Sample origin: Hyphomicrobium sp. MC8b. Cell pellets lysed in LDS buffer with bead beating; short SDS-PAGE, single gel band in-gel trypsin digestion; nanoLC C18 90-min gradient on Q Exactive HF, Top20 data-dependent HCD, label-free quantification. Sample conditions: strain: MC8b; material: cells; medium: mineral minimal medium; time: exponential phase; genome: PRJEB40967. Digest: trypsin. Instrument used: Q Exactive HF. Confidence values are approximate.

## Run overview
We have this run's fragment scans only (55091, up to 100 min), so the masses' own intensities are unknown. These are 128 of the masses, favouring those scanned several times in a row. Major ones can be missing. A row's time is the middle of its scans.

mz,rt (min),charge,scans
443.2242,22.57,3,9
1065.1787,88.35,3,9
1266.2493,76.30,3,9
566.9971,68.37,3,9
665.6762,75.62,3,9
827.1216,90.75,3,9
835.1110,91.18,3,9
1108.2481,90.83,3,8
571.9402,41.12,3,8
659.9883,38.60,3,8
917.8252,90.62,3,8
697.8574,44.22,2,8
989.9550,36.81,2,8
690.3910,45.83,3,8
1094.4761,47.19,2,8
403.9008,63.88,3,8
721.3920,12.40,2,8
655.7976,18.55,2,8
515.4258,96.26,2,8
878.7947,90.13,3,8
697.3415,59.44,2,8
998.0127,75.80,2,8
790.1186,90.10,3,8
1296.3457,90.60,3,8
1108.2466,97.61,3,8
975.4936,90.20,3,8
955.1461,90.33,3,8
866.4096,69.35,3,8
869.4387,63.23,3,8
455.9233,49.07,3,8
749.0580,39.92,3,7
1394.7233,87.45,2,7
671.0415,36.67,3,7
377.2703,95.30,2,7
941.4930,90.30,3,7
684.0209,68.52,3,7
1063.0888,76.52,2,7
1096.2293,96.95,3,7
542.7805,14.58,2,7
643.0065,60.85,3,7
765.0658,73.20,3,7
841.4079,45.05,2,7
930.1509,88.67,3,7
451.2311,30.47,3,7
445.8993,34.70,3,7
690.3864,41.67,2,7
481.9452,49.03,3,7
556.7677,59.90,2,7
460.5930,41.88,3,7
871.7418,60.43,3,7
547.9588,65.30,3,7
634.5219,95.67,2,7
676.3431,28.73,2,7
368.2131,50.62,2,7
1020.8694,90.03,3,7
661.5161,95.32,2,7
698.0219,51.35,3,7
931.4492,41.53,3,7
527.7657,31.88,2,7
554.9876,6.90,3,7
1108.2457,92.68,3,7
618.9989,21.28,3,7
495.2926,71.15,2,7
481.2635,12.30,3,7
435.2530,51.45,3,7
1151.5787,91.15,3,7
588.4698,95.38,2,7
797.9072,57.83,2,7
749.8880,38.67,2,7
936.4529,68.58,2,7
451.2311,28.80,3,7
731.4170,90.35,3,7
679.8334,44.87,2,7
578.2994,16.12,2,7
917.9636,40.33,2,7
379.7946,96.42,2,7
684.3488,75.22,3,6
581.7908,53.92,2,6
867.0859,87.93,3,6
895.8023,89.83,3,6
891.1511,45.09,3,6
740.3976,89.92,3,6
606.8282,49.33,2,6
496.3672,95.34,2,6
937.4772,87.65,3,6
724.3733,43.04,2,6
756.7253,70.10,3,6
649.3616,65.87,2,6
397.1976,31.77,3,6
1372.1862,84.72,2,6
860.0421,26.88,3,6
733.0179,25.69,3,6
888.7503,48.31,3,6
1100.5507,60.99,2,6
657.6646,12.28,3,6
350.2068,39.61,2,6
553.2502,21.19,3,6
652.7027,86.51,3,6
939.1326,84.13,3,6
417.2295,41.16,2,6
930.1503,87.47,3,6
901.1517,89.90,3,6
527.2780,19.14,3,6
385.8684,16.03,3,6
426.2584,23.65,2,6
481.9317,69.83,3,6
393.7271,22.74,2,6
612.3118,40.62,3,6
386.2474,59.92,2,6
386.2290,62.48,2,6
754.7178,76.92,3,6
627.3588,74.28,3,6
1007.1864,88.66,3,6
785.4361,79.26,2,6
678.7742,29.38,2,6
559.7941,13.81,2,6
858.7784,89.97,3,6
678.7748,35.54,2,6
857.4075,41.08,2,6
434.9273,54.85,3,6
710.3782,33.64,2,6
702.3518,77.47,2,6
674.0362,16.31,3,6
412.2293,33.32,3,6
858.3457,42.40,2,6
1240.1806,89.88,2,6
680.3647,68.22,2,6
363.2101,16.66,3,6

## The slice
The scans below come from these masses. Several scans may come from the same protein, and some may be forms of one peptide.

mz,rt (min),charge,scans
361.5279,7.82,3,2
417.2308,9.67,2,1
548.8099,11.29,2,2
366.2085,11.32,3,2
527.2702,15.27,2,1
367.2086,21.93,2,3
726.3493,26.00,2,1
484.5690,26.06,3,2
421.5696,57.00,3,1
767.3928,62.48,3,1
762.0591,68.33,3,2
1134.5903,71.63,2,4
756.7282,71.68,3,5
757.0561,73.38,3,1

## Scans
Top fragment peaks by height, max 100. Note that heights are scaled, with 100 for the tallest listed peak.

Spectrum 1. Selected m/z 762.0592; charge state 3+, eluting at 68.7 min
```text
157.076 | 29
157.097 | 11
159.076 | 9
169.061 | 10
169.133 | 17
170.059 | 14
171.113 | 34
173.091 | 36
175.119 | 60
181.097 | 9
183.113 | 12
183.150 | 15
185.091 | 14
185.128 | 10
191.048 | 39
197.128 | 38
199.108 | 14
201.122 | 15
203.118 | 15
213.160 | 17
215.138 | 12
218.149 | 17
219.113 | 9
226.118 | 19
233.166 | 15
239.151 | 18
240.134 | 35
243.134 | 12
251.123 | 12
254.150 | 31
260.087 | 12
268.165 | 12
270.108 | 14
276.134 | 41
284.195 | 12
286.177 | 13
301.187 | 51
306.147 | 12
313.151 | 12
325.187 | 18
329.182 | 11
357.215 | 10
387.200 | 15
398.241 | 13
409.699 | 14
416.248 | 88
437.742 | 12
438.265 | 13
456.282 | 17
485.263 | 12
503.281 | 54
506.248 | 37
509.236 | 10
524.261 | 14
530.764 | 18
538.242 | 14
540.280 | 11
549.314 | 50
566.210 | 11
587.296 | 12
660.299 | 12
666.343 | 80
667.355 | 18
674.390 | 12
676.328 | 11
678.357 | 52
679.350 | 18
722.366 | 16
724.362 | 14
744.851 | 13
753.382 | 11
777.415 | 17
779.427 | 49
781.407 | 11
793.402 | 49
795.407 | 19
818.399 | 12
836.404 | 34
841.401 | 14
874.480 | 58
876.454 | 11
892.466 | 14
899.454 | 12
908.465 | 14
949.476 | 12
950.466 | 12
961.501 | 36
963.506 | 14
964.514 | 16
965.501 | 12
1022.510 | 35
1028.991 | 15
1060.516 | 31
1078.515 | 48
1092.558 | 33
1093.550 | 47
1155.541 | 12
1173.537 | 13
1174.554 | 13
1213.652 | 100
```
Matched peaks: y2-NH3 201.122; y2 218.149; y3-H2O 301.187; int. PSQ 313.151; int. SQI 329.182; b3 387.200; y4-H2O 398.241; b7-H2O²⁺ 409.699; y4 416.248; y5-H2O 485.263; y5 503.281; b4-H2O 506.248; b4 524.261; b9-H2O²⁺ 530.764; b10-H2O²⁺ 587.296; y6 666.343; b13-NH3²⁺ 744.851; y7 779.427; b7-H2O 818.399; b7 836.404; y8 908.465; b8 949.476; y9 1022.510; b9-H2O 1060.516; b9 1078.515; y10 1093.550
Candidate: W[Oxidation]AIHPSQIELANEIYSPTAK
Conf.: 40%
Not ruled out: WAIH[Oxidation]PSQIELANEIYSPTAK (25%)

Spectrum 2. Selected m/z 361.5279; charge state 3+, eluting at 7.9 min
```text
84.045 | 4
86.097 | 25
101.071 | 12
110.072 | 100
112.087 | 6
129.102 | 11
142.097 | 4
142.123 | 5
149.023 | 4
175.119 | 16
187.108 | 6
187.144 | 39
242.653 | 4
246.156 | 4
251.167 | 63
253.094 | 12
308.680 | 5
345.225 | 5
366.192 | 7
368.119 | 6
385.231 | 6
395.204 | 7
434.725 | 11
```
Matched peaks: imm. L/I 86.097; imm. H 110.072; imm. R-NH3 112.087; y1 175.119; a2 187.144; y4-NH3²⁺ 242.653; y2 246.156; y4²⁺ 251.167; int. HD 253.094; y5²⁺ 308.680; y6²⁺ 366.192; int. HDD 368.119; y3-NH3 385.231; y7²⁺ 434.725
Candidate: TLHDDVRAR
Conf.: 99%
Protein: Uncharacterized protein (SAMN04488557_0741, A0A1I7MY55, Hyphomicrobium facile)

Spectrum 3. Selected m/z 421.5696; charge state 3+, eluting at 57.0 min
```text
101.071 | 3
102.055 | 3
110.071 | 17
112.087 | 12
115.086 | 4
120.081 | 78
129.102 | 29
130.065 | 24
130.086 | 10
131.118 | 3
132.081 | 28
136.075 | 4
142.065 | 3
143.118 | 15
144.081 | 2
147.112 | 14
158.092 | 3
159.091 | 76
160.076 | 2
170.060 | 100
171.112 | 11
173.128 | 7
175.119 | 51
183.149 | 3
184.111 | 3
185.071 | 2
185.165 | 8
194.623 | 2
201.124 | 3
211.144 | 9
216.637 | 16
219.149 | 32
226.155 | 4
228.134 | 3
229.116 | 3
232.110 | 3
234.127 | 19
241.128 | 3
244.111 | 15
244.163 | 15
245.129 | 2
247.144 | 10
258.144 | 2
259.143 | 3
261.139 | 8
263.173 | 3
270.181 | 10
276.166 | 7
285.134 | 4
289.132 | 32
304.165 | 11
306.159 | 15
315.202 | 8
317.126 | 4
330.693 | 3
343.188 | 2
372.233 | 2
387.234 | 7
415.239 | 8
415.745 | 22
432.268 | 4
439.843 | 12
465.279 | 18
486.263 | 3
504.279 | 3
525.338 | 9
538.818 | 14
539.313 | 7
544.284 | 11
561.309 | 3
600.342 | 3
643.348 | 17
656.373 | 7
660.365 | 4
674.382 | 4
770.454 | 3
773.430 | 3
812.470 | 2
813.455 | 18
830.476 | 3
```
Matched peaks: imm. E 102.055; imm. R-NH3 112.087; imm. F 120.081; y1-NH3 158.092; imm. W 159.091; y1 175.119; y3²⁺ 216.637; int. VGL 270.181; int. FVG 304.165; a2 306.159; y5²⁺ 330.693; y6²⁺ 387.234; y3-NH3 415.239; y7²⁺ 415.745; y3 432.268; y8²⁺ 465.279; int. VETR 486.263; y9²⁺ 538.818; y4-NH3 544.284; y4 561.309; y5-NH3 643.348; y7-H2O 812.470; y7-NH3 813.455; y7 830.476
Candidate: WFVGLVETRR
Conf.: 90%

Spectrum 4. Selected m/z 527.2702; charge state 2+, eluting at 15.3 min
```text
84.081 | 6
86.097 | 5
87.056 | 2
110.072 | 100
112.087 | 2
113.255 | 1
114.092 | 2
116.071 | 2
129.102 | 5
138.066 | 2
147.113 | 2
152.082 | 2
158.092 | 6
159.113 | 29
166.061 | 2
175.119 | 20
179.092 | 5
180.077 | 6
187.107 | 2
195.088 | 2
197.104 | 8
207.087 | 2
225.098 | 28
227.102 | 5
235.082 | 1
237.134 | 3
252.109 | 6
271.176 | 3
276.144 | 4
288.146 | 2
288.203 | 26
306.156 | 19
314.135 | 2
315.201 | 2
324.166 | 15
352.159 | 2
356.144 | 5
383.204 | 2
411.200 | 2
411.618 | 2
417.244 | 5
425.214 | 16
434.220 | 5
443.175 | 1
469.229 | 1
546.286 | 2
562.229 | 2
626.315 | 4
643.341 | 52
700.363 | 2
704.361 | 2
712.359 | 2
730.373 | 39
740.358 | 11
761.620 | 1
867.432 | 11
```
Matched peaks: imm. L/I 86.097; imm. H 110.072; imm. R-NH3 112.087; y1-NH3 158.092; a2 159.113; y1 175.119; b2 187.107; int. HS-CO 197.104; int. HS-H2O 207.087; int. HS 225.098; int. PE 227.102; int. VH 237.134; y2-NH3 271.176; y2 288.203; b3-H2O 306.156; int. SPE 314.135; b3 324.166; int. PEE 356.144; a4 383.204; b4 411.200; y3 417.244; y7-H2O²⁺ 425.214; y7²⁺ 434.220; int. SPEE 443.175; int. PEEL 469.229; y4 546.286; y5-NH3 626.315; y5 643.341; y6-H2O 712.359; y6 730.373; y7 867.432
Candidate: SVHSPEELR
Conf.: 99%
Protein: DNA-binding transcriptional regulator, AcrR family (SAMN04488557_0444, A0A1I7MVE8, Hyphomicrobium facile)

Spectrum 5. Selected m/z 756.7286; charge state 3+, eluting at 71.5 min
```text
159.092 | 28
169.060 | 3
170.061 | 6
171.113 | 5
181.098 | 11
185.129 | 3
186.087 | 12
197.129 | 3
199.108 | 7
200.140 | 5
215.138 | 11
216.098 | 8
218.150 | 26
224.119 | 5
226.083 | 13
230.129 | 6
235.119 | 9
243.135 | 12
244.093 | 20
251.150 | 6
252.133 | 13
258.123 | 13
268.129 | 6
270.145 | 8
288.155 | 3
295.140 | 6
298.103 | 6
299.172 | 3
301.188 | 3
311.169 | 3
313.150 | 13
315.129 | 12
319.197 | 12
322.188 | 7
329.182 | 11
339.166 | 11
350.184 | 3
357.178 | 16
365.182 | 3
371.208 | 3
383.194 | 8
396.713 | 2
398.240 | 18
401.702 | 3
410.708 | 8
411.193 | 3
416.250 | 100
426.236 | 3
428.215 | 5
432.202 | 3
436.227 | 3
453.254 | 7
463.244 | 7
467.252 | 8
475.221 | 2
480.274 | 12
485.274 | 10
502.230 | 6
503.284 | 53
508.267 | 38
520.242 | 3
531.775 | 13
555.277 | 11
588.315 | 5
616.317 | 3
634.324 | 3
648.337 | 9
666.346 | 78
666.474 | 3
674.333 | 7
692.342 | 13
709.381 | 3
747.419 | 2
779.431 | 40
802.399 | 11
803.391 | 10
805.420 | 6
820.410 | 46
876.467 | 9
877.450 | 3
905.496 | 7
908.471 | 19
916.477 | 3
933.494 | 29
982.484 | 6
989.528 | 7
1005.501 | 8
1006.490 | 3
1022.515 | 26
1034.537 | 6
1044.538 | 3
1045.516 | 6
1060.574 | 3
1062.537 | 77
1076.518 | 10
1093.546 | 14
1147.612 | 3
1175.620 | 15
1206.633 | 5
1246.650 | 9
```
Matched peaks: imm. W 159.092; int. PT-CO 171.113; int. PT-H2O 181.098; int. AI 185.129; int. AN 186.087; int. PT 199.108; y2-H2O 200.140; int. IE-CO 215.138; int. SQ 216.098; y2 218.150; int. NE-H2O 226.083; a2 230.129; int. HP 235.119; int. IE 243.135; int. NE 244.093; int. IH 251.150; int. PTA-H2O 252.133; b2 258.123; int. PTA 270.145; int. PSQ-H2O 295.140; int. LAN 299.172; y3-H2O 301.188; int. SQI-H2O 311.169; int. PSQ 313.150; int. ANE 315.129; y3 319.197; int. AIH 322.188; int. SQI 329.182; int. NEI-H2O 339.166; int. NEI 357.178; b3 371.208; y4-H2O 398.240; b7-H2O²⁺ 401.702; b7²⁺ 410.708; y4 416.250; int. PSQI 426.236; int. ELAN 428.215; b8²⁺ 467.252; a4 480.274; y5-H2O 485.274; y5 503.284; b4 508.267; int. NEIY 520.242; b9²⁺ 531.775; int. PSQIE 555.277; b10²⁺ 588.315; y6-H2O 648.337; y6 666.346; y7 779.431; b7-H2O 802.399; b7 820.410; a8 905.496; y8 908.471; b8 933.494; y9 1022.515; a9 1034.537; b9-NH3 1045.516; b9 1062.537; y10-NH3 1076.518; y10 1093.546; b10 1175.620; y11 1206.633; b11 1246.650
Candidate: WAIHPSQIELANEIYSPTAK
Conf.: 99%

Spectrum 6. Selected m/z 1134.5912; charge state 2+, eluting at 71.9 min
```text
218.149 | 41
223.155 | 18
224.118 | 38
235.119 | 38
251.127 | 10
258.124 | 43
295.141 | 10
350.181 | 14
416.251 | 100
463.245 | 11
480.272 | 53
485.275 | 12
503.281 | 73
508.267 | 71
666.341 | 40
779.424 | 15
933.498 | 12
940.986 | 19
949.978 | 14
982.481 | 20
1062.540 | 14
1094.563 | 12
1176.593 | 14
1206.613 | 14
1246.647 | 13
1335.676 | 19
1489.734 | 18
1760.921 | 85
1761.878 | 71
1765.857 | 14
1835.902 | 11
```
Same neutral mass as scan 5, at another charge and at about the same time. Recurring here: scan 5's b9, b11, y2, y4, y5, y6, y7 and y11.
Matched peaks: y2 218.149; int. HP 235.119; b2 258.124; y4 416.251; a4 480.272; y5-H2O 485.275; y5 503.281; b4 508.267; y6 666.341; y7 779.424; b8 933.498; y17-NH3²⁺ 940.986; b9 1062.540; y11 1206.613; b11 1246.647; y12 1335.676; b13 1489.734; y16 1760.921; b15 1765.857; b16-NH3 1835.902
Candidate: WAIHPSQIELANEIYSPTAK
Conf.: 99%

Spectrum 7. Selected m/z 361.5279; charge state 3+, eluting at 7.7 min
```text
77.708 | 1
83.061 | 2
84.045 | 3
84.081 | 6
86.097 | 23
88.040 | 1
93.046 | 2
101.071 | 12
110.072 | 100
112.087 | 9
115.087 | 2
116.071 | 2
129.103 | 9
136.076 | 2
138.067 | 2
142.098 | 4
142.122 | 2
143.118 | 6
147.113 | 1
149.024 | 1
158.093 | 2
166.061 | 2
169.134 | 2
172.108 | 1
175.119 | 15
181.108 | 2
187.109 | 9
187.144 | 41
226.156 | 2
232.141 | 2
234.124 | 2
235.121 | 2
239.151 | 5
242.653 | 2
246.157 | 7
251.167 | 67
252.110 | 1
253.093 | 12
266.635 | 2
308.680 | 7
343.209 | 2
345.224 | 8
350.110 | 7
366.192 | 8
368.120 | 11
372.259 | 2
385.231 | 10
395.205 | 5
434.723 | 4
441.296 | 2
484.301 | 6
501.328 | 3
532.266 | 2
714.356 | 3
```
The same precursor as scan 2 and at about the same time. The peaks in common include that scan's y1, y2, y4²⁺, y5²⁺, y6²⁺ and y7²⁺.
Matched peaks: imm. L/I 86.097; imm. D 88.040; imm. H 110.072; imm. R-NH3 112.087; y1-NH3 158.093; y1 175.119; a2 187.144; y4-NH3²⁺ 242.653; y2 246.157; y4²⁺ 251.167; int. HD 253.093; y5²⁺ 308.680; y6²⁺ 366.192; int. HDD 368.120; y3-NH3 385.231; y7²⁺ 434.723; y4-NH3 484.301; y4 501.328; y6-NH3 714.356
Candidate: TLHDDVRAR
Conf.: 99%
Protein: Uncharacterized protein (SAMN04488557_0741, A0A1I7MY55, Hyphomicrobium facile)

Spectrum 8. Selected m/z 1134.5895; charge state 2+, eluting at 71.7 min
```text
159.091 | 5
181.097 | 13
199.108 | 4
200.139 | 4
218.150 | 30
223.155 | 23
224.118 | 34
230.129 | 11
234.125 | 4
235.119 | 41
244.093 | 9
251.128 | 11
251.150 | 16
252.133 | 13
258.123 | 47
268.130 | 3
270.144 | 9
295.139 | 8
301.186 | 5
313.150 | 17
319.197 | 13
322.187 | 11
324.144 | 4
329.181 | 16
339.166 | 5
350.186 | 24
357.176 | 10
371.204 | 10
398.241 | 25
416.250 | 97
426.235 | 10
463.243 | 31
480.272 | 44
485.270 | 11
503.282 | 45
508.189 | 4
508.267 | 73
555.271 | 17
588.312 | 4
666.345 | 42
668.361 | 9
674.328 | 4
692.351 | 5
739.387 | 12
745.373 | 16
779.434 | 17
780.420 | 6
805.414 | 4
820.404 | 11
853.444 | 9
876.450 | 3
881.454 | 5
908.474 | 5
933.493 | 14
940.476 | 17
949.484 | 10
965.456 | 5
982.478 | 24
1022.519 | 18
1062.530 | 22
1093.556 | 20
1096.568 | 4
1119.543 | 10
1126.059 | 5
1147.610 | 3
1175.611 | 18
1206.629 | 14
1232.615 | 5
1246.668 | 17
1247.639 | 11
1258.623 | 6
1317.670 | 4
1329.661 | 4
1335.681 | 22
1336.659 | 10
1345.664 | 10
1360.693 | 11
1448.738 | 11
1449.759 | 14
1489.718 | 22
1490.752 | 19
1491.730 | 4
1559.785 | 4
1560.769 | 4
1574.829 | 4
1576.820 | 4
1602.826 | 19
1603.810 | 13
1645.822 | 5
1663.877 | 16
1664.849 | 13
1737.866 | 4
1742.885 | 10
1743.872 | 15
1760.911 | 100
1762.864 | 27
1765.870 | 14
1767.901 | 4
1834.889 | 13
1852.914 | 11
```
Same neutral mass as scan 5, at another charge and at about the same time. Recurring here: that scan's y4, y5, y6, y7, y8, y9, y10 and y11.
Matched peaks: imm. W 159.091; int. PT-H2O 181.097; int. PT 199.108; y2-H2O 200.139; y2 218.150; int. IH-CO 223.155; a2 230.129; int. HP 235.119; int. NE 244.093; int. IH 251.150; int. PTA-H2O 252.133; b2 258.123; int. PTA 270.144; int. PSQ-H2O 295.139; y3-H2O 301.186; int. PSQ 313.150; y3 319.197; int. AIH 322.187; int. SQI 329.181; int. NEI-H2O 339.166; int. NEI 357.176; b3 371.204; y4-H2O 398.241; y4 416.250; int. PSQI 426.235; a4 480.272; y5-H2O 485.270; y5 503.282; b4 508.267; b10²⁺ 588.312; y6 666.345; int. PSQIEL 668.361; b6-H2O 674.328; b6 692.351; b13²⁺ 745.373; y7 779.434; b7 820.404; y8 908.474; b8 933.493; y17-H2O²⁺ 940.476; y17²⁺ 949.484; y9 1022.519; b9 1062.530; y10 1093.556; parent-NH3²⁺ 1126.059; b10 1175.611; y11 1206.629; b11 1246.668; y12-H2O 1317.670; y12 1335.681; b12 1360.693; y13 1448.738; b13 1489.718; y14-NH3 1559.785; a14 1574.829; y14 1576.820; b14 1602.826; y15-H2O 1645.822; y15 1663.877; y16-H2O 1742.885; y16-NH3 1743.872; y16 1760.911; b15 1765.870; b16-H2O 1834.889; b16 1852.914
Candidate: WAIHPSQIELANEIYSPTAK
Conf.: 98%

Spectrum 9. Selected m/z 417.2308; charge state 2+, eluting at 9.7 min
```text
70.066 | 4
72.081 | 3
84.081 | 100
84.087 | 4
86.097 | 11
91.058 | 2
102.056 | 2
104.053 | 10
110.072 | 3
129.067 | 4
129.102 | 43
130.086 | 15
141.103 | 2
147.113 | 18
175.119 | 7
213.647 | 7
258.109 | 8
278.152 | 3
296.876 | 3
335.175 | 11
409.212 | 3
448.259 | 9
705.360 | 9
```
Matched peaks: imm. K-NH3 84.081; imm. L/I 86.097; imm. E 102.056; imm. M 104.053; y1-H2O 129.102; y1-NH3 130.086; y1 147.113; int. GAE 258.109; y2 278.152; y3 335.175; y4 448.259; y7 705.360
Candidate: KGAEIGMK
Conf.: 95%
Protein: DUF2059 domain-containing protein (SAMN04488557_4141, A0A1I7NWS0, Hyphomicrobium facile)

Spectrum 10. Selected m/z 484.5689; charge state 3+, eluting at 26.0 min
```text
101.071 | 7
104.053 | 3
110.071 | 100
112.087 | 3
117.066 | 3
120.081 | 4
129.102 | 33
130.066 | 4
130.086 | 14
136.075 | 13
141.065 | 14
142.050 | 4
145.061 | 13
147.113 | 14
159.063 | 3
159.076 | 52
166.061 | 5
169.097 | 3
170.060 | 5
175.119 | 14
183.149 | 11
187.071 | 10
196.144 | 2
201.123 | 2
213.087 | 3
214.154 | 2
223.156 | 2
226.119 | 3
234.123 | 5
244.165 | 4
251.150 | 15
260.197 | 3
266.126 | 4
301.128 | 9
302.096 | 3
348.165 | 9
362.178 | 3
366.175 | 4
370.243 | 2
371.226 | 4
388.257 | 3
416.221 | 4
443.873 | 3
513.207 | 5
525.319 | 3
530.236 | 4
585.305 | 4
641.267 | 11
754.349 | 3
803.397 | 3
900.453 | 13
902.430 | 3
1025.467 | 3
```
Matched peaks: imm. Q 101.071; imm. H 110.071; y1-H2O 129.102; y1-NH3 130.086; imm. Y 136.075; y1 147.113; a2 159.076; b2 187.071; int. PD 213.087; int. LH-CO 223.156; int. LH 251.150; y2 260.197; int. HQ 266.126; int. YH 301.128; b3 302.096; int. DLH 366.175; y3-H2O 370.243; y3-NH3 371.226; y3 388.257; int. HPDY 513.207; y4 525.319; int. PDYHQ 641.267; int. PDYHQI 754.349; y6 803.397; y7 900.453
Candidate: DADLHPDYHQIK
Conf.: 99%
Protein: Large ribosomal subunit protein bL31 (rpmE, N0BFF1, Hyphomicrobium denitrificans)

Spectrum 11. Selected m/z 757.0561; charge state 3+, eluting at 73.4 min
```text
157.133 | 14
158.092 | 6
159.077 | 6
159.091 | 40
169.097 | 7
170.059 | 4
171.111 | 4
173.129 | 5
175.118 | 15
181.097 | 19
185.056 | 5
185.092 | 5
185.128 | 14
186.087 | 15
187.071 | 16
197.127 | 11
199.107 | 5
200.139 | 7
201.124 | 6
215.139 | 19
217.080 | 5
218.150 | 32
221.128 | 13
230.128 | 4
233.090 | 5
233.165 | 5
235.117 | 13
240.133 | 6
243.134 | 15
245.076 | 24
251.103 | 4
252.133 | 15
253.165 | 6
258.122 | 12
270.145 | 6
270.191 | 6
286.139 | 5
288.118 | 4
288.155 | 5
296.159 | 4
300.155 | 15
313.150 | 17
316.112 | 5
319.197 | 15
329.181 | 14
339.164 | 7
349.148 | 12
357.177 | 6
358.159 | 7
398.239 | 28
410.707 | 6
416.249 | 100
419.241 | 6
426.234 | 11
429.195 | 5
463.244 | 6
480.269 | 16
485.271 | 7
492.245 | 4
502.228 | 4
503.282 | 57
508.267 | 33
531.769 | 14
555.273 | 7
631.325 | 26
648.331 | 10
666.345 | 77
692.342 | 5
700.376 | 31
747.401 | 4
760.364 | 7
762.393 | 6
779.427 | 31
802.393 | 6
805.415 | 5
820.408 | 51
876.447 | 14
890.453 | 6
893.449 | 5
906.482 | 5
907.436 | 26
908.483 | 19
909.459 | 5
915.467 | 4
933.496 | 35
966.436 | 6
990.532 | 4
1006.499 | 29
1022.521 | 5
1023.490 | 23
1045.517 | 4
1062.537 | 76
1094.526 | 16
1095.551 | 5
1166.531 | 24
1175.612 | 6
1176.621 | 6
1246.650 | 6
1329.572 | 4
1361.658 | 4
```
Compared with scan 6, the neutral mass is about 0.98 Da heavier. The peaks in common include that scan's b8, b9, b11, y2, y4, y5, y6 and y7.
Matched peaks: int. AI-CO 157.133; int. AN[Deamidated]-CO 159.077; imm. W 159.091; int. PT-CO 171.111; int. PT-H2O 181.097; int. PS 185.092; int. AI 185.128; int. AN[Deamidated] 187.071; int. PT 199.107; y2-H2O 200.139; y2-NH3 201.124; int. IE-CO 215.139; int. N[Deamidated]E-CO 217.080; y2 218.150; a2 230.128; int. YS-H2O 233.090; int. HP 235.117; int. IE 243.134; int. N[Deamidated]E 245.076; int. YS 251.103; int. PTA-H2O 252.133; b2 258.122; int. PTA 270.145; int. SPT 286.139; int. LAN[Deamidated] 300.155; int. PSQ 313.150; int. AN[Deamidated]E 316.112; y3 319.197; int. SQI 329.181; int. SPTA 357.177; int. N[Deamidated]EI 358.159; y4-H2O 398.239; b7²⁺ 410.707; y4 416.249; int. AIHP 419.241; int. PSQI 426.234; int. ELAN[Deamidated] 429.195; a4 480.269; y5-H2O 485.271; y5 503.282; b4 508.267; b9²⁺ 531.769; int. PSQIE 555.273; y6-H2O 648.331; y6 666.345; b6 692.342; y7-NH3 762.393; y7 779.427; b7-H2O 802.393; b7 820.408; y8-H2O 890.453; y8 908.483; b8-H2O 915.467; b8 933.496; y9 1023.490; b9-NH3 1045.517; b9 1062.537; y10 1094.526; b10 1175.612; b10 isotope 1176.621; b11 1246.650; b12 1361.658
Candidate: WAIHPSQIELAN[Deamidated]EIYSPTAK
Conf.: 98%

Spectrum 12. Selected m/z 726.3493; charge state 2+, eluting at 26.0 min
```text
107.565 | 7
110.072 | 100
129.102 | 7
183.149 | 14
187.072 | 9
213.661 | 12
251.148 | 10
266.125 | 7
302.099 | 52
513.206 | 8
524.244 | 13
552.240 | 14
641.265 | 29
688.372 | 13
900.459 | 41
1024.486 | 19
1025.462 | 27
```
Same neutral mass as scan 10, at another charge and at about the same time. The peaks in common include scan 10's b2, b3 and y7.
Matched peaks: imm. H 110.072; y1-H2O 129.102; b2 187.072; int. HQ 266.125; b3 302.099; int. HPDY 513.206; a5 524.244; b5 552.240; int. PDYHQ 641.265; y5 688.372; y7 900.459
Candidate: DADLHPDYHQIK
Conf.: 90%
Protein: Large ribosomal subunit protein bL31 (rpmE, N0BFF1, Hyphomicrobium denitrificans)

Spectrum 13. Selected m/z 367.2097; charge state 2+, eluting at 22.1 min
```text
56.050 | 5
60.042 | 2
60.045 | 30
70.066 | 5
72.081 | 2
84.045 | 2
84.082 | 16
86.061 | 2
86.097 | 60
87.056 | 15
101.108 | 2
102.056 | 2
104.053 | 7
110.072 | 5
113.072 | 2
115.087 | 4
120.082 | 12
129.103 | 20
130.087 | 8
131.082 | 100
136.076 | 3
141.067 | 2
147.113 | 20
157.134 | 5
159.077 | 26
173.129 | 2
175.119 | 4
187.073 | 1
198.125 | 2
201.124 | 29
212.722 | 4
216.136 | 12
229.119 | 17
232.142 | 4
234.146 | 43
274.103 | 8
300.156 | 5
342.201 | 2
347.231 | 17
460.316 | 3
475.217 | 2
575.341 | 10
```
Matched peaks: a1 60.045; imm. K-NH3 84.082; imm. L/I 86.097; imm. K 101.108; y1-H2O 129.103; y1-NH3 130.087; a2 131.082; b2-H2O 141.067; y1 147.113; b2 159.077; int. LS-CO 173.129; int. AD 187.073; int. LS 201.124; y2-H2O 216.136; int. DI 229.119; y2 234.146; b3 274.103; int. ADI 300.156; int. DIL 342.201; y3 347.231; y4 460.316; y5 575.341
Candidate: SADILSK
Conf.: 98%
Protein: Uncharacterized protein (SAMN04488557_0741, A0A1I7MY55, Hyphomicrobium facile)

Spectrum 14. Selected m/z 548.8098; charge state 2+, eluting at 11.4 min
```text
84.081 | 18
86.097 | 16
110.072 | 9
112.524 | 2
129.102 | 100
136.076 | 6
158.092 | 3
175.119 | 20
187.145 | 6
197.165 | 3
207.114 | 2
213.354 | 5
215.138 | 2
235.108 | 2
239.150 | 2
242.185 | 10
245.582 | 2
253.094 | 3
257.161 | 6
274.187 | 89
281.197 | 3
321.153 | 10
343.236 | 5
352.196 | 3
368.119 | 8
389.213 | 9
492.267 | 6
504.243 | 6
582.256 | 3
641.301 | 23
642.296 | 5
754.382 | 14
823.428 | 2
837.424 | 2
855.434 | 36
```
Matched peaks: imm. K-NH3 84.081; imm. L/I 86.097; imm. H 110.072; y1-NH3 158.092; y1 175.119; int. TL-CO 187.145; int. TL 215.138; b2 242.185; int. HD 253.094; y2-NH3 257.161; y2 274.187; y5²⁺ 321.153; b3 343.236; int. TLH 352.196; int. HDD 368.119; y3 389.213; y8²⁺ 492.267; y4 504.243; y5 641.301; y6 754.382; b7 823.428; y7-H2O 837.424; y7 855.434
Candidate: LKTLHDDVR
Conf.: 99%
Protein: Uncharacterized protein (SAMN04488557_0741, A0A1I7MY55, Hyphomicrobium facile)

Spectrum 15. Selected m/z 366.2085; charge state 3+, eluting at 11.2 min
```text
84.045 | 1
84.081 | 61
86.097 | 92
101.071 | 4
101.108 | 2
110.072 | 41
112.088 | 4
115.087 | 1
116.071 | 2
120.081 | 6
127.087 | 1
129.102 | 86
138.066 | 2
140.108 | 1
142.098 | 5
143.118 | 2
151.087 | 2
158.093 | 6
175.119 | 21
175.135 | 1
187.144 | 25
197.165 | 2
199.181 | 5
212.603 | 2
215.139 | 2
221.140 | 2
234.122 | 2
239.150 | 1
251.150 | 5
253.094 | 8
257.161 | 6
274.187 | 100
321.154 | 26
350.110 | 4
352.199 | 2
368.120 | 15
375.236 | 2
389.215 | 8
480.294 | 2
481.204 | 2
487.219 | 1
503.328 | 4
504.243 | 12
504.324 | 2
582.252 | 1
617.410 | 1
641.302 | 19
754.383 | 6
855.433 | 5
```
Same neutral mass as scan 14, at another charge and at about the same time. Shared peaks include scan 14's y1, y2, y3, y4, y5, y5²⁺, y6 and y7.
Matched peaks: imm. K-NH3 84.081; imm. L/I 86.097; imm. K 101.108; imm. H 110.072; imm. R-NH3 112.088; y1-NH3 158.093; y1 175.119; int. TL-CO 187.144; int. TL 215.139; int. LH 251.150; int. HD 253.094; y2-NH3 257.161; y2 274.187; y5²⁺ 321.154; int. TLH 352.199; int. HDD 368.120; y3 389.215; int. KTLH 480.294; int. LHDD 481.204; y4-NH3 487.219; y4 504.243; y5 641.302; y6 754.383; y7 855.433
Candidate: LKTLHDDVR
Conf.: 98%
Protein: Uncharacterized protein (SAMN04488557_0741, A0A1I7MY55, Hyphomicrobium facile)

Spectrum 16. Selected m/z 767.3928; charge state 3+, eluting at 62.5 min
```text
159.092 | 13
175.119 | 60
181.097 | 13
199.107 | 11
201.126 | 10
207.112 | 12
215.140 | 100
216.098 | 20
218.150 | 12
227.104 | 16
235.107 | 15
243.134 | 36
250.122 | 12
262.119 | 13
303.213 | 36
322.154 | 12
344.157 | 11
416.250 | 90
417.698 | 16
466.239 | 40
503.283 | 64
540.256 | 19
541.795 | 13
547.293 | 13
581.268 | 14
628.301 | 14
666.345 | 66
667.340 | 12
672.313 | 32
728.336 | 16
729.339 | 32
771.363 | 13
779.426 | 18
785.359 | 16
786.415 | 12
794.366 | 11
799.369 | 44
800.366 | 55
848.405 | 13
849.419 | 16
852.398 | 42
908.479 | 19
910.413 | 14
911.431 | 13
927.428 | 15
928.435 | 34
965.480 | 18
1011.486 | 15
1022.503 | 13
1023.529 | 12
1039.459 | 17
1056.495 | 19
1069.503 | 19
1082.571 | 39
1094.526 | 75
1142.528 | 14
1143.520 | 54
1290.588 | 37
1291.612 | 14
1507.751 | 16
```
Compared with scan 6, the neutral mass is about 31.99 Da heavier. Shared peaks include scan 6's y2, y4, y5, y6 and y7. Shifted by that mass: scan 6's b4 to 540.256, b8 to 965.480, b9 to 1094.526.
Matched peaks: imm. W 159.092; y2-NH3 201.126; y2 218.150; a2 262.119; y4 416.250; b7-H2O²⁺ 417.698; y5 503.283; b4 540.256; y6 666.345; y7 779.426; b7 852.398; y8 908.479; b8 965.480; b9 1094.526
Candidate: W[Dioxidation]AIHPSQIELANEIYSPTAK
Conf.: 85%

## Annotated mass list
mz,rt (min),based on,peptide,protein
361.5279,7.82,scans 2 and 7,TLHDDVRAR,Uncharacterized protein (A0A1I7MY55)
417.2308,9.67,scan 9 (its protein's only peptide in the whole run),KGAEIGMK,DUF2059 domain-containing protein (A0A1I7NWS0) (rests on one peptide)
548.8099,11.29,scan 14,LKTLHDDVR,Uncharacterized protein (A0A1I7MY55)
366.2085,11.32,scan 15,LKTLHDDVR,Uncharacterized protein (A0A1I7MY55)
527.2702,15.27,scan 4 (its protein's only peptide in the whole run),SVHSPEELR,"DNA-binding transcriptional regulator, AcrR family (A0A1I7MVE8) (rests on one peptide)"
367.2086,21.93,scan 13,SADILSK,Uncharacterized protein (A0A1I7MY55)
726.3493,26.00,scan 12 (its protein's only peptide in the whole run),DADLHPDYHQIK,rpmE (rests on one peptide)
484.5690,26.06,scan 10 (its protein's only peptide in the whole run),DADLHPDYHQIK,rpmE (rests on one peptide)
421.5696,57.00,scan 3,WFVGLVETRR,-
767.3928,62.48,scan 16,W[Dioxidation]AIHPSQIELANEIYSPTAK,-
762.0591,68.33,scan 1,W[Oxidation]AIHPSQIELANEIYSPTAK (only a guess),-
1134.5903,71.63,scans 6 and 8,WAIHPSQIELANEIYSPTAK,-
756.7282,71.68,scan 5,WAIHPSQIELANEIYSPTAK,-
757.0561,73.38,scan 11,WAIHPSQIELAN[Deamidated]EIYSPTAK,-

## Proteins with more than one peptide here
- Scans 2, 7, 13, 14 and 15: 3 peptides of Uncharacterized protein (SAMN04488557_0741, A0A1I7MY55, Hyphomicrobium facile). These scans cover residues 2-19 of its 247 residues.